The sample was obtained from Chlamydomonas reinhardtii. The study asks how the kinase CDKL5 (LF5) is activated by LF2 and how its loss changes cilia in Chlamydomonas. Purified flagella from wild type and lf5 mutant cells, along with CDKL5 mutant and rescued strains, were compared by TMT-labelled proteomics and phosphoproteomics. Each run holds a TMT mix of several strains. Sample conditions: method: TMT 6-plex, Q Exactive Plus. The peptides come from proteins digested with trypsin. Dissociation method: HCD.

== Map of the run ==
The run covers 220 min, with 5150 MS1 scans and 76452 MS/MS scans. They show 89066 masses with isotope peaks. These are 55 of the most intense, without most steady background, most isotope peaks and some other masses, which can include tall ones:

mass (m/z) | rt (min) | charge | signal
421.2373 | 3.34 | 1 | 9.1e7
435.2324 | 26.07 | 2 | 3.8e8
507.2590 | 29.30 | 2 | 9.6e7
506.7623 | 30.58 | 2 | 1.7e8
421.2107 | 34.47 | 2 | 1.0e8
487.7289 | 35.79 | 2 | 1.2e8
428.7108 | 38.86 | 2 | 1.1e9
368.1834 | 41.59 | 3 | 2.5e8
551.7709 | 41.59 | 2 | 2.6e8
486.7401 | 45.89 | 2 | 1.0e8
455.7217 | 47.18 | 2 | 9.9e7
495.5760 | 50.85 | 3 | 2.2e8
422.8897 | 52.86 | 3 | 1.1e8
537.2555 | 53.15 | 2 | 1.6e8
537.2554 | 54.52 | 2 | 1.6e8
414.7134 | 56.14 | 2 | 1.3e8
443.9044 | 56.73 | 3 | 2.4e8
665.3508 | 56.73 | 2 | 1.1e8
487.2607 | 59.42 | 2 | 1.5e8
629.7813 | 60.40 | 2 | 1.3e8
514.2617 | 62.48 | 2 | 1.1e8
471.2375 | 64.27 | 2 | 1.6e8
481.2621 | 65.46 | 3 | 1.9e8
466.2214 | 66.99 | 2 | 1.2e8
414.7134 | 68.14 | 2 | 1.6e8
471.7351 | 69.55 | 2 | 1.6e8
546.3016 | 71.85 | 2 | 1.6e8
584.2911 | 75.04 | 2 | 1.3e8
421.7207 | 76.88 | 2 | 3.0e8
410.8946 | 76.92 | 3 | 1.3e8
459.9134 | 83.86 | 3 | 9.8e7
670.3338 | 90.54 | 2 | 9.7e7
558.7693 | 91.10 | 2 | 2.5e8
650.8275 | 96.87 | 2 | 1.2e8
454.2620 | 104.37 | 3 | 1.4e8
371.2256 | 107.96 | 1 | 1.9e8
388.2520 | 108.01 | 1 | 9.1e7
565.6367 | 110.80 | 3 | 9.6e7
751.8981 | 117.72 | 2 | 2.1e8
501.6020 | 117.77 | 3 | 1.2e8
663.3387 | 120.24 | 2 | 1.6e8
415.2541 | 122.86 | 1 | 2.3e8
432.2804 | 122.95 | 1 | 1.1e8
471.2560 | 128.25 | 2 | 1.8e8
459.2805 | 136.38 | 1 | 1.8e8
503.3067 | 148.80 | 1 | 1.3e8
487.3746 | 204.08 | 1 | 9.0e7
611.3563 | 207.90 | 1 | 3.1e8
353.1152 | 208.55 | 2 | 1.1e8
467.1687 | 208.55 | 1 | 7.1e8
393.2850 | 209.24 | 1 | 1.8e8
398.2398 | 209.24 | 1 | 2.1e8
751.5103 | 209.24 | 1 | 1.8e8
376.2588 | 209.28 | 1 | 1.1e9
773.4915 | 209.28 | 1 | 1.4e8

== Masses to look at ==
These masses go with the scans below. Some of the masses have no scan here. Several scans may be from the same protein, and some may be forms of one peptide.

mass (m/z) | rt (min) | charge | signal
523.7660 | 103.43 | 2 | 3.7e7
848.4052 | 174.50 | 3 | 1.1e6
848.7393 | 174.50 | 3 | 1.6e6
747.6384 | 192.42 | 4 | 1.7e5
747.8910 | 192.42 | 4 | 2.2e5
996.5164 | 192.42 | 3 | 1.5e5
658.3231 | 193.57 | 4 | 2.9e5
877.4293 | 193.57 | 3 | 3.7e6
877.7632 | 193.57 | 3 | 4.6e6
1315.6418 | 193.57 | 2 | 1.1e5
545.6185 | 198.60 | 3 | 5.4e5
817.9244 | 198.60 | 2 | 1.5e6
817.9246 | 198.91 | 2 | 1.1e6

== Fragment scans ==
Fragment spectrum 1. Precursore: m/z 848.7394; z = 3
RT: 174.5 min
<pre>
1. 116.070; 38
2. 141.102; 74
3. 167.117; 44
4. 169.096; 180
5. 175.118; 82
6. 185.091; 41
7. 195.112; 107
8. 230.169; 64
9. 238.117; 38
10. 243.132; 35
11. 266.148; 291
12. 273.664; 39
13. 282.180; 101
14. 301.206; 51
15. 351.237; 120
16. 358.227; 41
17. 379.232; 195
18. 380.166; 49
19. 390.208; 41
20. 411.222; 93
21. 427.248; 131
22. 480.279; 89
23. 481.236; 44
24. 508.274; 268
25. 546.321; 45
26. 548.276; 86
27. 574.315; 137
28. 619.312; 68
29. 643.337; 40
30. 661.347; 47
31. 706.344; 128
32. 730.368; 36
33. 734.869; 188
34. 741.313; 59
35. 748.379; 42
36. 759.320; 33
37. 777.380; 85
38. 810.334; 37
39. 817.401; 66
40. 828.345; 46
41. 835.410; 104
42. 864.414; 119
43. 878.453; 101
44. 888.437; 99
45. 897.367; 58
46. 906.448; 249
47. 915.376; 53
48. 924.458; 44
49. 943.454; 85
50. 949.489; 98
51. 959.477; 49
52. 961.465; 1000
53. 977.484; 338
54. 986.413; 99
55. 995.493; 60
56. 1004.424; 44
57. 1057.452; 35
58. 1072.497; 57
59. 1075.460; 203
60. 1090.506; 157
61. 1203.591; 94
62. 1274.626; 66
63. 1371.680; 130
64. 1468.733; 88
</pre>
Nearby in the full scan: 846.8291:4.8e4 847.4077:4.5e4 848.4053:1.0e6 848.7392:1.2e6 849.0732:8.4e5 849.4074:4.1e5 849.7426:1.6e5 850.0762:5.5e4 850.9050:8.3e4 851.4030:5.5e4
Peak labels:
internal AP-CO 141.102
internal PP-CO 167.117
internal AP 169.096
y1 175.118
internal PS 185.091
internal PP 195.112
whole tag 230.169
internal LE 243.132
internal APP 266.148
internal PAL 282.180
b1 301.206
b2 358.227
internal PPAL 379.232
y4 390.208
internal PALE 411.222
b3-H3PO4 427.248
y11++ 481.236
internal PPALE 508.274
y6 548.276
b4-H3PO4 574.315
y7 619.312
b5-H3PO4 661.347
y8 706.344
y16++ 734.869
b5-H2O 741.313
b6-H3PO4 748.379
b5 759.320
y9 777.380
b6-H2O 828.345
b7-H3PO4 835.410
y10 864.414
b8-H3PO4 906.448
b7-H2O 915.376
y11-H2O 943.454
y11 961.465
b9-H3PO4 977.484
b8-H2O 986.413
b8 1004.424
b9-H2O 1057.452
y12-H2O 1072.497
b9 1075.460
y12 1090.506
y13 1203.591
y14 1274.626
y15 1371.680
y16 1468.733
Best candidate: (tmt)-AGS(ph)FSSSAAPPALEPSASAGTGASR with an M+1 precursor (firm, 99%)

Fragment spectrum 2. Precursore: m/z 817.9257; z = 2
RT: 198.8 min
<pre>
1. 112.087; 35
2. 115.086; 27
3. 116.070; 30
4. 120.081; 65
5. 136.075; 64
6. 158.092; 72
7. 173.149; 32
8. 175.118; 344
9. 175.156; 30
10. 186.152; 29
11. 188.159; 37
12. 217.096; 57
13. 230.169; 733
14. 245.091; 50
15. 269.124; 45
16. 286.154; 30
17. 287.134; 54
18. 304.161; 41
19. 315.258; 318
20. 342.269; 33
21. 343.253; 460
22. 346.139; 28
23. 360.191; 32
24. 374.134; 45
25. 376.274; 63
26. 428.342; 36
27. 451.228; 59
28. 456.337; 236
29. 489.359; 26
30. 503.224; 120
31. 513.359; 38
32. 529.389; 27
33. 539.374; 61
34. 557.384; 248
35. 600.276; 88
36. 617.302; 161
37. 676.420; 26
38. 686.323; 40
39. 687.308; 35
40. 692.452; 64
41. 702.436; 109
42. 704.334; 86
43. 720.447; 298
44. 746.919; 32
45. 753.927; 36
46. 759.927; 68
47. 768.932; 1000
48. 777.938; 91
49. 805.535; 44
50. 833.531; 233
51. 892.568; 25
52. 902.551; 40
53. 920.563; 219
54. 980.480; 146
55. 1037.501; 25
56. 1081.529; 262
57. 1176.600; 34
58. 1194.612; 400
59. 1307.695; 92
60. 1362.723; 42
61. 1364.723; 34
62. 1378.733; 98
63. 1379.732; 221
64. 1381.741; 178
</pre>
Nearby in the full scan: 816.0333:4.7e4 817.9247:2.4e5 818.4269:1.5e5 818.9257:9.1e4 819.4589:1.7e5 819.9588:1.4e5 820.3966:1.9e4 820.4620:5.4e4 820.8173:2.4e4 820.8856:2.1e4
Peak labels:
immonium R-NH3 112.087
immonium F 120.081
immonium Y 136.075
y1-NH3 158.092
y1 175.118
whole tag 230.169
y2-H2O 286.154
y2-NH3 287.134
y2 304.161
a1 315.258
b1 343.253
a2 428.342
y3 451.228
b2 456.337
a3 529.389
b3-H2O 539.374
b3 557.384
y5-H3PO4 617.302
a4 692.452
b4-H2O 702.436
y6-H3PO4 704.334
b4 720.447
p-H3PO4++ 768.932
a5 805.535
b5 833.531
a6 892.568
b6-H2O 902.551
b6 920.563
y8-H3PO4 980.480
y9-H3PO4 1081.529
y10-H3PO4 1194.612
Best candidate: (tmt)-ILTYISPS(ph)FER (good, 95%)

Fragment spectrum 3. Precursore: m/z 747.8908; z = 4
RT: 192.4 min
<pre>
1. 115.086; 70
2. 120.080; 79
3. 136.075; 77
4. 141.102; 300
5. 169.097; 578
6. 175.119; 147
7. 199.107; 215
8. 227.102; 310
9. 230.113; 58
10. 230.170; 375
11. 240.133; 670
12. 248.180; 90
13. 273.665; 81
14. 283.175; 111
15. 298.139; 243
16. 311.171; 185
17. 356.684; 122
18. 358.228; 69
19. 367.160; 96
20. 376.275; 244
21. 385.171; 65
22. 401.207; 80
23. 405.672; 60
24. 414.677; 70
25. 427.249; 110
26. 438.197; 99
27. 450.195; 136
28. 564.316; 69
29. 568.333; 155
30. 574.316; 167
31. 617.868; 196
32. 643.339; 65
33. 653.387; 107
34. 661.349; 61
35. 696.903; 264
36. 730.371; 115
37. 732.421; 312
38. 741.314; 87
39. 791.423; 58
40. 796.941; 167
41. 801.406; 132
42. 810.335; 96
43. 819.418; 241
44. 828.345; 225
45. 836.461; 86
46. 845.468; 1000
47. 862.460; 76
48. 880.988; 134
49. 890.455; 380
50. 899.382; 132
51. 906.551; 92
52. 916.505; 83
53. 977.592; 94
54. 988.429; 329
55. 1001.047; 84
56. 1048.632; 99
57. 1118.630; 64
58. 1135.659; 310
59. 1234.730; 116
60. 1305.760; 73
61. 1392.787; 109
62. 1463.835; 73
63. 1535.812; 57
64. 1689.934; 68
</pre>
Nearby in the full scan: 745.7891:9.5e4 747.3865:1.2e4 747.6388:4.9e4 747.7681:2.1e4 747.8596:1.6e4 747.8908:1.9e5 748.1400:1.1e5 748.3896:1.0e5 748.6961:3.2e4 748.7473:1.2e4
Peak labels:
immonium F 120.080
internal AP-CO 141.102
internal AP 169.097
internal PE-CO 199.107
internal PE 227.102
internal SAA 230.113
whole tag 230.170
internal AAP 240.133
internal APE 298.139
internal AAPA 311.171
b2 358.228
y1 376.275
internal PEAS 385.171
b3-H3PO4 427.249
y9++ 568.333
b4-H3PO4 574.316
y10++ 617.868
y11++ 653.387
b5-H3PO4 661.349
y12++ 696.903
y13++ 732.421
b5-H2O 741.314
y14++ 796.941
b7-H3PO4 819.418
b6-H2O 828.345
y15-H2O++ 836.461
y15++ 845.468
y16++ 880.988
b8-H3PO4 890.455
b7-H2O 899.382
y6 906.551
y17++ 916.505
y7 977.592
b8 988.429
y8 1048.632
y9-NH3 1118.630
y9 1135.659
y10 1234.730
y11 1305.760
y12 1392.787
y13 1463.835
y15 1689.934
Best candidate: (tmt)-GAS(ph)FSSAAPAAAPEASAVSAASSSLRK(tmt) with an M+1 precursor (firm, 98%)

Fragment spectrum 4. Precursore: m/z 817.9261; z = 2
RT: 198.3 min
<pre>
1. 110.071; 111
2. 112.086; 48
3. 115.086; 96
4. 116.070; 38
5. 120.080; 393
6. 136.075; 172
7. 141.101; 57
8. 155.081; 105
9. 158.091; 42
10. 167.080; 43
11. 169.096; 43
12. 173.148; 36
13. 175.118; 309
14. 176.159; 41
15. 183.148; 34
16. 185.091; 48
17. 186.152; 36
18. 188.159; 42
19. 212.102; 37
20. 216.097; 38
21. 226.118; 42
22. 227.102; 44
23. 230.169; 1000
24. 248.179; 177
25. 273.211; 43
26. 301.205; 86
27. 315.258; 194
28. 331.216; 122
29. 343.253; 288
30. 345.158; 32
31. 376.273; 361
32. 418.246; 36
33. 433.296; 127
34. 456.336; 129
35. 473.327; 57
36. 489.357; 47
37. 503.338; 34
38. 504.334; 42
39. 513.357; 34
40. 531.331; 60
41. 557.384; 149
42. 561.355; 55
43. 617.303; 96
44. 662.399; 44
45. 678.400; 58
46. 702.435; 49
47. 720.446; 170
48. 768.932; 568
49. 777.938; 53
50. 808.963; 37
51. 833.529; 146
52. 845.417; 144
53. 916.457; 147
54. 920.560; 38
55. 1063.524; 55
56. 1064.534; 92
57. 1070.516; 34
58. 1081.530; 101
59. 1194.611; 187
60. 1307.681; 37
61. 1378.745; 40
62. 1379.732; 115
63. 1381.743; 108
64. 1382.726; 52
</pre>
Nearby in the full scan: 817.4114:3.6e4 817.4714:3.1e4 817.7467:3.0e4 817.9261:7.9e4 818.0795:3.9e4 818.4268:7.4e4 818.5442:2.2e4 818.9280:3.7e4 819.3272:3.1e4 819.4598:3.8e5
Same precursor as scan 2. The peaks in common include that scan's b1, b2, b3, b4, b5, b6 and y1.
Peak labels:
immonium R-NH3 112.086
immonium F 120.080
immonium Y 136.075
y1-NH3 158.091
internal SP-H2O 167.080
y1 175.118
internal SP 185.091
whole tag 230.169
a1 315.258
b1 343.253
b2 456.336
b3 557.384
y5-H3PO4 617.303
b4-H2O 702.435
b4 720.446
p-H3PO4++ 768.932
b5 833.529
b6 920.560
y9-H3PO4 1081.530
y10-H3PO4 1194.611
Best candidate: (tmt)-ILTYISPS(ph)FER (good, 90%); (tmt)-ILTYIS(ph)PSFER (speculative, 5%)
The fragments leave the site open.

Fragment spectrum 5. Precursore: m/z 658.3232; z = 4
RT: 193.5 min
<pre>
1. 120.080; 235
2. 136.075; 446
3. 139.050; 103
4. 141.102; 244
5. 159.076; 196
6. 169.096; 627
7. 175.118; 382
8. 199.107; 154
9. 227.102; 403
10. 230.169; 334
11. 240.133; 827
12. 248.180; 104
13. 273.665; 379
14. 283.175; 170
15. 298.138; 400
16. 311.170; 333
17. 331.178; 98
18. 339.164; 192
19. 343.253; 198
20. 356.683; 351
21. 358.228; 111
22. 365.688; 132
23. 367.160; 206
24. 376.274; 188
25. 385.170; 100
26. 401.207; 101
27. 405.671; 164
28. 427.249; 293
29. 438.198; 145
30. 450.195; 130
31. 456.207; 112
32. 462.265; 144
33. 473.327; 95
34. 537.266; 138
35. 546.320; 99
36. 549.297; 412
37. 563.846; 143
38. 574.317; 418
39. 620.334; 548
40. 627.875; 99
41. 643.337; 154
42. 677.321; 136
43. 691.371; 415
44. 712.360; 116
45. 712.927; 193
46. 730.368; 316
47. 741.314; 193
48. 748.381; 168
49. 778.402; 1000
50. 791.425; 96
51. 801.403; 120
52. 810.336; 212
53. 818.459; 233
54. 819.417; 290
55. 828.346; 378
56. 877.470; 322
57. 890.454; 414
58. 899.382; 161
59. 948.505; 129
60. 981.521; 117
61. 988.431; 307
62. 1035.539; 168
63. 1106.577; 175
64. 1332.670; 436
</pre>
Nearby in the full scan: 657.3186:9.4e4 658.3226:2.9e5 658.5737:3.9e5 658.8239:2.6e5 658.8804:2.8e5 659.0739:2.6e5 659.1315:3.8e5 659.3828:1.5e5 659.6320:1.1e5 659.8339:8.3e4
Peak labels:
immonium F 120.080
internal AP-CO 141.102
internal SA 159.076
internal AP 169.096
y1 175.118
internal PE-CO 199.107
internal PE 227.102
whole tag 230.169
internal AAP 240.133
internal APE 298.138
internal AAPA 311.170
b2 358.228
internal PEAS 385.170
b3-H3PO4 427.249
internal PEASA 456.207
y4 462.265
internal PAAAPE 537.266
y5 549.297
b4-H3PO4 574.317
y6 620.334
y7 691.371
b5-H2O 741.314
b6-H3PO4 748.381
y8 778.402
b7-H3PO4 819.417
b6-H2O 828.346
y9 877.470
b8-H3PO4 890.454
b7-H2O 899.382
y10 948.505
b8 988.431
y11 1035.539
y12 1106.577
y14 1332.670
Best candidate: (tmt)-GAS(ph)FSSAAPAAAPEASAVSAASSSLR (firm, 99%)

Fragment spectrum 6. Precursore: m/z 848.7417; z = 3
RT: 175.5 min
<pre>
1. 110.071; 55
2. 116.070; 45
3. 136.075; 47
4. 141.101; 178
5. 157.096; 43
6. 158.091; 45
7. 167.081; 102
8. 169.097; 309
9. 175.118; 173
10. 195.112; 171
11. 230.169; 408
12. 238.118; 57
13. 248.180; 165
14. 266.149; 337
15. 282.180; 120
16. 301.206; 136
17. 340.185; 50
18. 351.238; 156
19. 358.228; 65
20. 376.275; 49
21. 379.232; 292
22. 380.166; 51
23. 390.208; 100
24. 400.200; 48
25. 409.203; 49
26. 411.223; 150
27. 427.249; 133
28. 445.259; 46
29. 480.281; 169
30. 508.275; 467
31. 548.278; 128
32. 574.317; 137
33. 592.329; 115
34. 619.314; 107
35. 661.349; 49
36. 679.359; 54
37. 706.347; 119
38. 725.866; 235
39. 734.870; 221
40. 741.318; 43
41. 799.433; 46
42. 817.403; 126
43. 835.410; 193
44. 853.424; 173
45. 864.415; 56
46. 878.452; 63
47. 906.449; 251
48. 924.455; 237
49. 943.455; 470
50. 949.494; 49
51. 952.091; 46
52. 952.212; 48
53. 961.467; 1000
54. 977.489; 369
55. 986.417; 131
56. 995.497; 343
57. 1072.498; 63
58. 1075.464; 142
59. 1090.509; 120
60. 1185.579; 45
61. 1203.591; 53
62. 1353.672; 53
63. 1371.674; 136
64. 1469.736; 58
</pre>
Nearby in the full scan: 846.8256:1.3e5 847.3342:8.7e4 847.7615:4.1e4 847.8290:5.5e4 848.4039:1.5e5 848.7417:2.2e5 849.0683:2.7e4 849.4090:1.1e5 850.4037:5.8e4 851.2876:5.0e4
Peak labels:
internal AP-CO 141.101
y1-NH3 158.091
internal AP 169.097
y1 175.118
internal PP 195.112
whole tag 230.169
internal APP 266.149
internal PAL 282.180
b1 301.206
internal LEP 340.185
b2 358.228
internal PPAL 379.232
y4 390.208
internal PALE 411.223
b3-H2O 427.249
b3 445.259
internal PPALE 508.275
y6 548.278
b4-H2O 574.317
b4 592.329
y7 619.314
b5-H2O 661.349
b5 679.359
y8 706.347
y16-H2O++ 725.866
y16++ 734.870
b7-H3PO4 835.410
y10 864.415
b8-H3PO4 906.449
y11-H2O 943.455
y11 961.467
b9-H3PO4 977.489
b8-H2O 986.417
y12-H2O 1072.498
b9 1075.464
y12 1090.509
y13-H2O 1185.579
y13 1203.591
y15-H2O 1353.672
y15 1371.674
Best candidate: (tmt)-AGSFSS(ph)SAAPPALEPSASAGTGASR with an M+1 precursor (good, 85%); (tmt)-AGSFSSS(ph)AAPPALEPSASAGTGASR with an M+1 precursor (speculative, 5%)
The fragments leave the site open.

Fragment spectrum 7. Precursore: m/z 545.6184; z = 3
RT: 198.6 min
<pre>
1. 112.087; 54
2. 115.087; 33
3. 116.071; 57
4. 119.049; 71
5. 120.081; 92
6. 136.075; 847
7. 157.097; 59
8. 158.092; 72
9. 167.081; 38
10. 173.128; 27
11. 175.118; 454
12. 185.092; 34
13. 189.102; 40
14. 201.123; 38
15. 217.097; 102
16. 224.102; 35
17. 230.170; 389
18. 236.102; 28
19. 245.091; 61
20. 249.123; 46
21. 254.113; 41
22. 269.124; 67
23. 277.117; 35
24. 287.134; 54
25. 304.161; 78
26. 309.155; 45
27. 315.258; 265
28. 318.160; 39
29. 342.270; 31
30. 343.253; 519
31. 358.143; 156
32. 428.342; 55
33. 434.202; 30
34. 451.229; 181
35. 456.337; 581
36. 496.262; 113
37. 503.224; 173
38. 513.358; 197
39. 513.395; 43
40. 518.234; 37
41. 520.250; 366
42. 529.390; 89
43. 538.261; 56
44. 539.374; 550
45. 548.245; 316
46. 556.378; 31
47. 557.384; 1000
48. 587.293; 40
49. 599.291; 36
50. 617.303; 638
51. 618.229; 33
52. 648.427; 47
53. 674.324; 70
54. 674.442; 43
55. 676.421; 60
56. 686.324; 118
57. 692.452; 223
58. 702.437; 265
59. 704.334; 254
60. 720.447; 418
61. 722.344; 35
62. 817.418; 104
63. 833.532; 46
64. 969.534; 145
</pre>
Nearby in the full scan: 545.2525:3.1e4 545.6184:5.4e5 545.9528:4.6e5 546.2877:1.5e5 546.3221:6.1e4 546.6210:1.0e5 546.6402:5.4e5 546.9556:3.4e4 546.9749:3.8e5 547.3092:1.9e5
The same neutral mass as scan 2, in a different charge state and at about the same time. Recurring here: scan 2's b1, b2, b3, b4, b5, y1, y2 and y3.
Peak labels:
immonium R-NH3 112.087
immonium F 120.081
immonium Y 136.075
internal SP-CO 157.097
y1-NH3 158.092
internal SP-H2O 167.081
internal IS-CO 173.128
y1 175.118
internal SP 185.092
internal IS 201.123
whole tag 230.170
internal FE-CO 249.123
internal FE 277.117
y2-NH3 287.134
y2 304.161
y5-H3PO4++ 309.155
a1 315.258
b1 343.253
y5++ 358.143
a2 428.342
y3-NH3 434.202
y3 451.229
b2 456.337
y4-H3PO4 520.250
a3 529.390
b3-H2O 539.374
b3 557.384
y5-H3PO4 617.303
y4 618.229
a4 692.452
b4-H2O 702.437
y6-H3PO4 704.334
b4 720.447
y7-H3PO4 817.418
b5 833.532
Best candidate: (tmt)-ILTYISPS(ph)FER (good, 95%)

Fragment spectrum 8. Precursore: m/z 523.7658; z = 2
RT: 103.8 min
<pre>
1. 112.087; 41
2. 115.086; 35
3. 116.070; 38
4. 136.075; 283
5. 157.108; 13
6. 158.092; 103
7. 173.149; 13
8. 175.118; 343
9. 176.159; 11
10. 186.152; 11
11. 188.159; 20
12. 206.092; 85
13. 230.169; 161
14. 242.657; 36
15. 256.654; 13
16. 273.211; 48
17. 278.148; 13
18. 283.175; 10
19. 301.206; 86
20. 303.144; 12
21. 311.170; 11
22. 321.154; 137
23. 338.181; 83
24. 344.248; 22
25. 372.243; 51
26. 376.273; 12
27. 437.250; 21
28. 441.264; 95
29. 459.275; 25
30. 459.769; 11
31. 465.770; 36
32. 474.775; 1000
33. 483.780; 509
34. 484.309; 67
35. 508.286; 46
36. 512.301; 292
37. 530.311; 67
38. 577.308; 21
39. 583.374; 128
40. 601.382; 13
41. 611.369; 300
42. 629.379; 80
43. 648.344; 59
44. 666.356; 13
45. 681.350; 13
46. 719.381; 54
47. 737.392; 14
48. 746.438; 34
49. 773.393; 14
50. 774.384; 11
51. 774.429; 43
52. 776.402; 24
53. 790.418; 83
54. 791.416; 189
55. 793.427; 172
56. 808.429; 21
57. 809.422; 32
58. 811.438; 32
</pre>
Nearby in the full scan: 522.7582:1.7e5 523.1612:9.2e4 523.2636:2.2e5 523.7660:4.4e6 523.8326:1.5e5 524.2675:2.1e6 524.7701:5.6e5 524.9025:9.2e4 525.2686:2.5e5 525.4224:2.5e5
Peak labels:
immonium R-NH3 112.087
immonium Y 136.075
y1-H2O 157.108
y1-NH3 158.092
y1 175.118
whole tag 230.169
a1 273.211
b1 301.206
y2-NH3 321.154
y2 338.181
a2 344.248
b2 372.243
y3 437.250
b3-H3PO4 441.264
p-H3PO4++ 474.775
y4 508.286
b4-H3PO4 512.301
y5-H3PO4 577.308
b5-H3PO4 611.369
y6-H3PO4 648.344
b6-H3PO4 774.429
Best candidate: (tmt)-AAS(ph)AVYR (firm, 99%)

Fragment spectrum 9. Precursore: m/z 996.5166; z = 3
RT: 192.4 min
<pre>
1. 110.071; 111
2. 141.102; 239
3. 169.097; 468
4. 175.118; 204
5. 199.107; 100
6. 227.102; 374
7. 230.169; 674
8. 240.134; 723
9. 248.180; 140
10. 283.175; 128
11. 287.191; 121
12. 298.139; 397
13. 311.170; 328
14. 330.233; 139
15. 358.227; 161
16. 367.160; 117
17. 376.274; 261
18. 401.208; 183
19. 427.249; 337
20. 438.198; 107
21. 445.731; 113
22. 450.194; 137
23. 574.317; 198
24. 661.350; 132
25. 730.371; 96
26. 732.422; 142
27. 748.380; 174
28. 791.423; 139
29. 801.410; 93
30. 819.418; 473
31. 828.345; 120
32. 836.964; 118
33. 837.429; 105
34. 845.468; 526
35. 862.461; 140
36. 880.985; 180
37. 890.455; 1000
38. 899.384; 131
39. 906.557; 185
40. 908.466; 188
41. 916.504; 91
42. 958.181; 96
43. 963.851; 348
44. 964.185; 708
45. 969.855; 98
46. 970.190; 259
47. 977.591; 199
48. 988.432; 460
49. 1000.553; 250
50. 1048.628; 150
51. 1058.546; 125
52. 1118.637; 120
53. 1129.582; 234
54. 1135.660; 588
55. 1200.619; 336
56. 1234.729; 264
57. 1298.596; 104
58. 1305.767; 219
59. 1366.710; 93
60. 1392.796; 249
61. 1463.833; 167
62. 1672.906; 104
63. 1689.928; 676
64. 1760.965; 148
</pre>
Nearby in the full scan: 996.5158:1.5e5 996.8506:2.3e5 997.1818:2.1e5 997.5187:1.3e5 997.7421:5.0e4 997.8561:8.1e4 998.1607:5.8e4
Relative to scan 5, the neutral mass is about 357.26 Da heavier. Recurring here: that scan's b2 and b8. Shifted by that mass: scan 5's y5 to 906.557 (y6 here), y6 to 977.591 (y7 here), y7 to 1048.628 (y8 here), y8 to 1135.660 (y9 here), y9 to 1234.729 (y10 here).
Peak labels:
internal AP-CO 141.102
internal AP 169.097
internal PE-CO 199.107
internal PE 227.102
whole tag 230.169
internal AAP 240.134
b1 287.191
internal APE 298.139
internal AAPA 311.170
a2 330.233
b2 358.227
y1 376.274
b3-H3PO4 427.249
b4-H3PO4 574.317
b5-H3PO4 661.350
y13++ 732.422
b6-H3PO4 748.380
b7-H3PO4 819.418
b6-H2O 828.345
y15++ 845.468
y16++ 880.985
b8-H3PO4 890.455
b7-H2O 899.384
y6 906.557
y17++ 916.504
p-H3PO4+++ 963.851
p-H3PO4+++ M+1 964.185
y7 977.591
b8 988.432
y19++ 1000.553
y8 1048.628
b10-H3PO4 1058.546
y9-NH3 1118.637
b11-H3PO4 1129.582
y9 1135.660
b12-H3PO4 1200.619
y10 1234.729
b12 1298.596
y11 1305.767
y12 1392.796
y13 1463.833
y15-NH3 1672.906
y15 1689.928
y16 1760.965
Best candidate: (tmt)-GAS(ph)FSSAAPAAAPEASAVSAASSSLRK(tmt) (good, 95%)

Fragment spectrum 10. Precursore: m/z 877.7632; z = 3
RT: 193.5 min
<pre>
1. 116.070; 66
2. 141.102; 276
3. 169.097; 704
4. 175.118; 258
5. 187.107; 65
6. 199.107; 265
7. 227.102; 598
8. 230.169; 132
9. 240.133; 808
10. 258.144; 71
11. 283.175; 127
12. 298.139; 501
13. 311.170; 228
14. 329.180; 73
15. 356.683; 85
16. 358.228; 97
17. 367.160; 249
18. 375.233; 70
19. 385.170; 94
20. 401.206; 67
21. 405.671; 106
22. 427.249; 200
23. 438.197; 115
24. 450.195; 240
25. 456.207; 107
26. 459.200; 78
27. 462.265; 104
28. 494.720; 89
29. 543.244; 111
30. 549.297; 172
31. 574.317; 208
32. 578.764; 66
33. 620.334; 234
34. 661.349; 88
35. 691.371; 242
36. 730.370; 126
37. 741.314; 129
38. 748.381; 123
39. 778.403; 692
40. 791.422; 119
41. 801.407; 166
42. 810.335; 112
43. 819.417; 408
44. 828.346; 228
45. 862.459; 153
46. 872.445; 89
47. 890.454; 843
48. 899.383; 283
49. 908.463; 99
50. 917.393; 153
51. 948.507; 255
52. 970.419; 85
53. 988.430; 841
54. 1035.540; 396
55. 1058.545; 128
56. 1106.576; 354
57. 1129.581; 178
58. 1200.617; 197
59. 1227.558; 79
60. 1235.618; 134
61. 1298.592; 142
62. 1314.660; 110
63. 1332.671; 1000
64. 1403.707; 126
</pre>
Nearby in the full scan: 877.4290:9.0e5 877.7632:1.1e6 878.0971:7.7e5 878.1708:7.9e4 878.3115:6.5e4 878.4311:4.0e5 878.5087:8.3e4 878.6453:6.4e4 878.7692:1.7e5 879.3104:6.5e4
Peak labels:
internal AP-CO 141.102
internal AP 169.097
y1 175.118
internal VS 187.107
internal PE-CO 199.107
internal PE 227.102
whole tag 230.169
internal AAP 240.133
internal SAV 258.144
internal APE 298.139
internal AAPA 311.170
internal ASAV 329.180
b2 358.228
y3 375.233
internal PEAS 385.170
b3-H3PO4 427.249
internal PEASA 456.207
y4 462.265
y5 549.297
b4-H3PO4 574.317
y6 620.334
b5-H3PO4 661.349
y7 691.371
b5-H2O 741.314
b6-H3PO4 748.381
y8 778.403
b7-H3PO4 819.417
b6-H2O 828.346
b8-H3PO4 890.454
b7-H2O 899.383
b7 917.393
y10 948.507
b8-H2O 970.419
b8 988.430
y11 1035.540
b10-H3PO4 1058.545
y12 1106.576
b11-H3PO4 1129.581
b12-H3PO4 1200.617
b11 1227.558
y13 1235.618
b12 1298.592
y14-H2O 1314.660
y14 1332.671
y15 1403.707
Best candidate: (tmt)-GAS(ph)FSSAAPAAAPEASAVSAASSSLR with an M+1 precursor (firm, 99%)

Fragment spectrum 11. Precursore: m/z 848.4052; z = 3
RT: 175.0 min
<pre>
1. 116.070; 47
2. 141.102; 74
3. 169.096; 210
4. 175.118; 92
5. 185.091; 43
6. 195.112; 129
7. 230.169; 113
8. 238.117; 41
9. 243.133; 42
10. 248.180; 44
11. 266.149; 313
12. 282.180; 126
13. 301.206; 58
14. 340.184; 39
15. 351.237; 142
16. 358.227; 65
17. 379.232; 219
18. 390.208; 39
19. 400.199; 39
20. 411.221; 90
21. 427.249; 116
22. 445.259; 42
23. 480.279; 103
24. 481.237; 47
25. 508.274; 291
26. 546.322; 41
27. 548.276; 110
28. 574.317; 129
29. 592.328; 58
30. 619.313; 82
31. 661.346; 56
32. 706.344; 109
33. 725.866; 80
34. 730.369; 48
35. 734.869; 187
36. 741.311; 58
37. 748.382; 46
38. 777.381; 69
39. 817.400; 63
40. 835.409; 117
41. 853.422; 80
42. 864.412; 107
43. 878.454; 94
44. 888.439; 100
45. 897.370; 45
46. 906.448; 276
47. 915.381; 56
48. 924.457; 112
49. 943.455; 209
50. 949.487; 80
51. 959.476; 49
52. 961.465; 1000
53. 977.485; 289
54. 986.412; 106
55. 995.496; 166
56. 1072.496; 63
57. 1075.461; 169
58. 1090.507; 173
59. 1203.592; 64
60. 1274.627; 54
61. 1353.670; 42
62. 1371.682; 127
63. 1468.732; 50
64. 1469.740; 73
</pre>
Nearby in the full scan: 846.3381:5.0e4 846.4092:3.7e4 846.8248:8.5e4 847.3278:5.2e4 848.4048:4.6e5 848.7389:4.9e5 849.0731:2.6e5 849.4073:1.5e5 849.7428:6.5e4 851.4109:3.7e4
Peak labels:
internal AP-CO 141.102
internal AP 169.096
y1 175.118
internal PS 185.091
internal PP 195.112
whole tag 230.169
internal LE 243.133
internal APP 266.149
internal PAL 282.180
b1 301.206
internal LEP 340.184
b2 358.227
internal PPAL 379.232
y4 390.208
internal PALE 411.221
b3-H2O 427.249
b3 445.259
y11++ 481.237
internal PPALE 508.274
y6 548.276
b4-H2O 574.317
b4 592.328
y7 619.313
b5-H3PO4 661.346
y8 706.344
y16-H2O++ 725.866
y16++ 734.869
b5-H2O 741.311
b6-H3PO4 748.382
y9 777.381
b7-H3PO4 835.409
y10 864.412
b8-H3PO4 906.448
b7-H2O 915.381
y11-H2O 943.455
y11 961.465
b9-H3PO4 977.485
b8-H2O 986.412
y12-H2O 1072.496
b9 1075.461
y12 1090.507
y13 1203.592
y14 1274.627
y15-H2O 1353.670
y15 1371.682
y16 1468.732
y16 M+1 1469.740
Best candidate: (tmt)-AGSFS(ph)SSAAPPALEPSASAGTGASR (fair, 70%); (tmt)-AGSFSS(ph)SAAPPALEPSASAGTGASR (speculative, 15%); (tmt)-AGS(ph)FSSSAAPPALEPSASAGTGASR (speculative, 10%)
The fragments leave the site open.

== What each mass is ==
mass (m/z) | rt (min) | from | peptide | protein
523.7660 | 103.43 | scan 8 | (tmt)-AAS(ph)AVYR | Uncharacterized protein (A0A2K3DRI4)
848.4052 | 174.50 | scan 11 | (tmt)-AGSFS(ph)SSAAPPALEPSASAGTGASR (site uncertain) | Uncharacterized protein (A0A2K3DRI4)
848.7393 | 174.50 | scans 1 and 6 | (tmt)-AGS(ph)FSSSAAPPALEPSASAGTGASR with an M+1 precursor | Uncharacterized protein (A0A2K3DRI4)
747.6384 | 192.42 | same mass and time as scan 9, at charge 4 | (tmt)-GAS(ph)FSSAAPAAAPEASAVSAASSSLRK(tmt) | Uncharacterized protein (A0A2K3DRI4)
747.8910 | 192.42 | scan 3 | (tmt)-GAS(ph)FSSAAPAAAPEASAVSAASSSLRK(tmt) with an M+1 precursor | Uncharacterized protein (A0A2K3DRI4)
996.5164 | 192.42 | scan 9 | (tmt)-GAS(ph)FSSAAPAAAPEASAVSAASSSLRK(tmt) | Uncharacterized protein (A0A2K3DRI4)
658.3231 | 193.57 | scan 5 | (tmt)-GAS(ph)FSSAAPAAAPEASAVSAASSSLR | Uncharacterized protein (A0A2K3DRI4)
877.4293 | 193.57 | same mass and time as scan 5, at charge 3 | (tmt)-GAS(ph)FSSAAPAAAPEASAVSAASSSLR | Uncharacterized protein (A0A2K3DRI4)
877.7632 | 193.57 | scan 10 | (tmt)-GAS(ph)FSSAAPAAAPEASAVSAASSSLR with an M+1 precursor | Uncharacterized protein (A0A2K3DRI4)
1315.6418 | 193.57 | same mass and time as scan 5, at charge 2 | (tmt)-GAS(ph)FSSAAPAAAPEASAVSAASSSLR | Uncharacterized protein (A0A2K3DRI4)
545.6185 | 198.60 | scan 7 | (tmt)-ILTYISPS(ph)FER | Uncharacterized protein (A0A2K3DRI4)
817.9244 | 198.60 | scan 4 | (tmt)-ILTYISPS(ph)FER (site uncertain) | Uncharacterized protein (A0A2K3DRI4)
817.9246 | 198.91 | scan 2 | (tmt)-ILTYISPS(ph)FER | Uncharacterized protein (A0A2K3DRI4)

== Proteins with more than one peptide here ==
- Scans 1, 2, 3, 4, 5, 6, 7, 8, 9, 10 and 11: 5 peptides of Uncharacterized protein (CHLRE_06g308650v5, A0A2K3DRI4). These scans cover residues 197-214 and 311-362 of its 940 residues.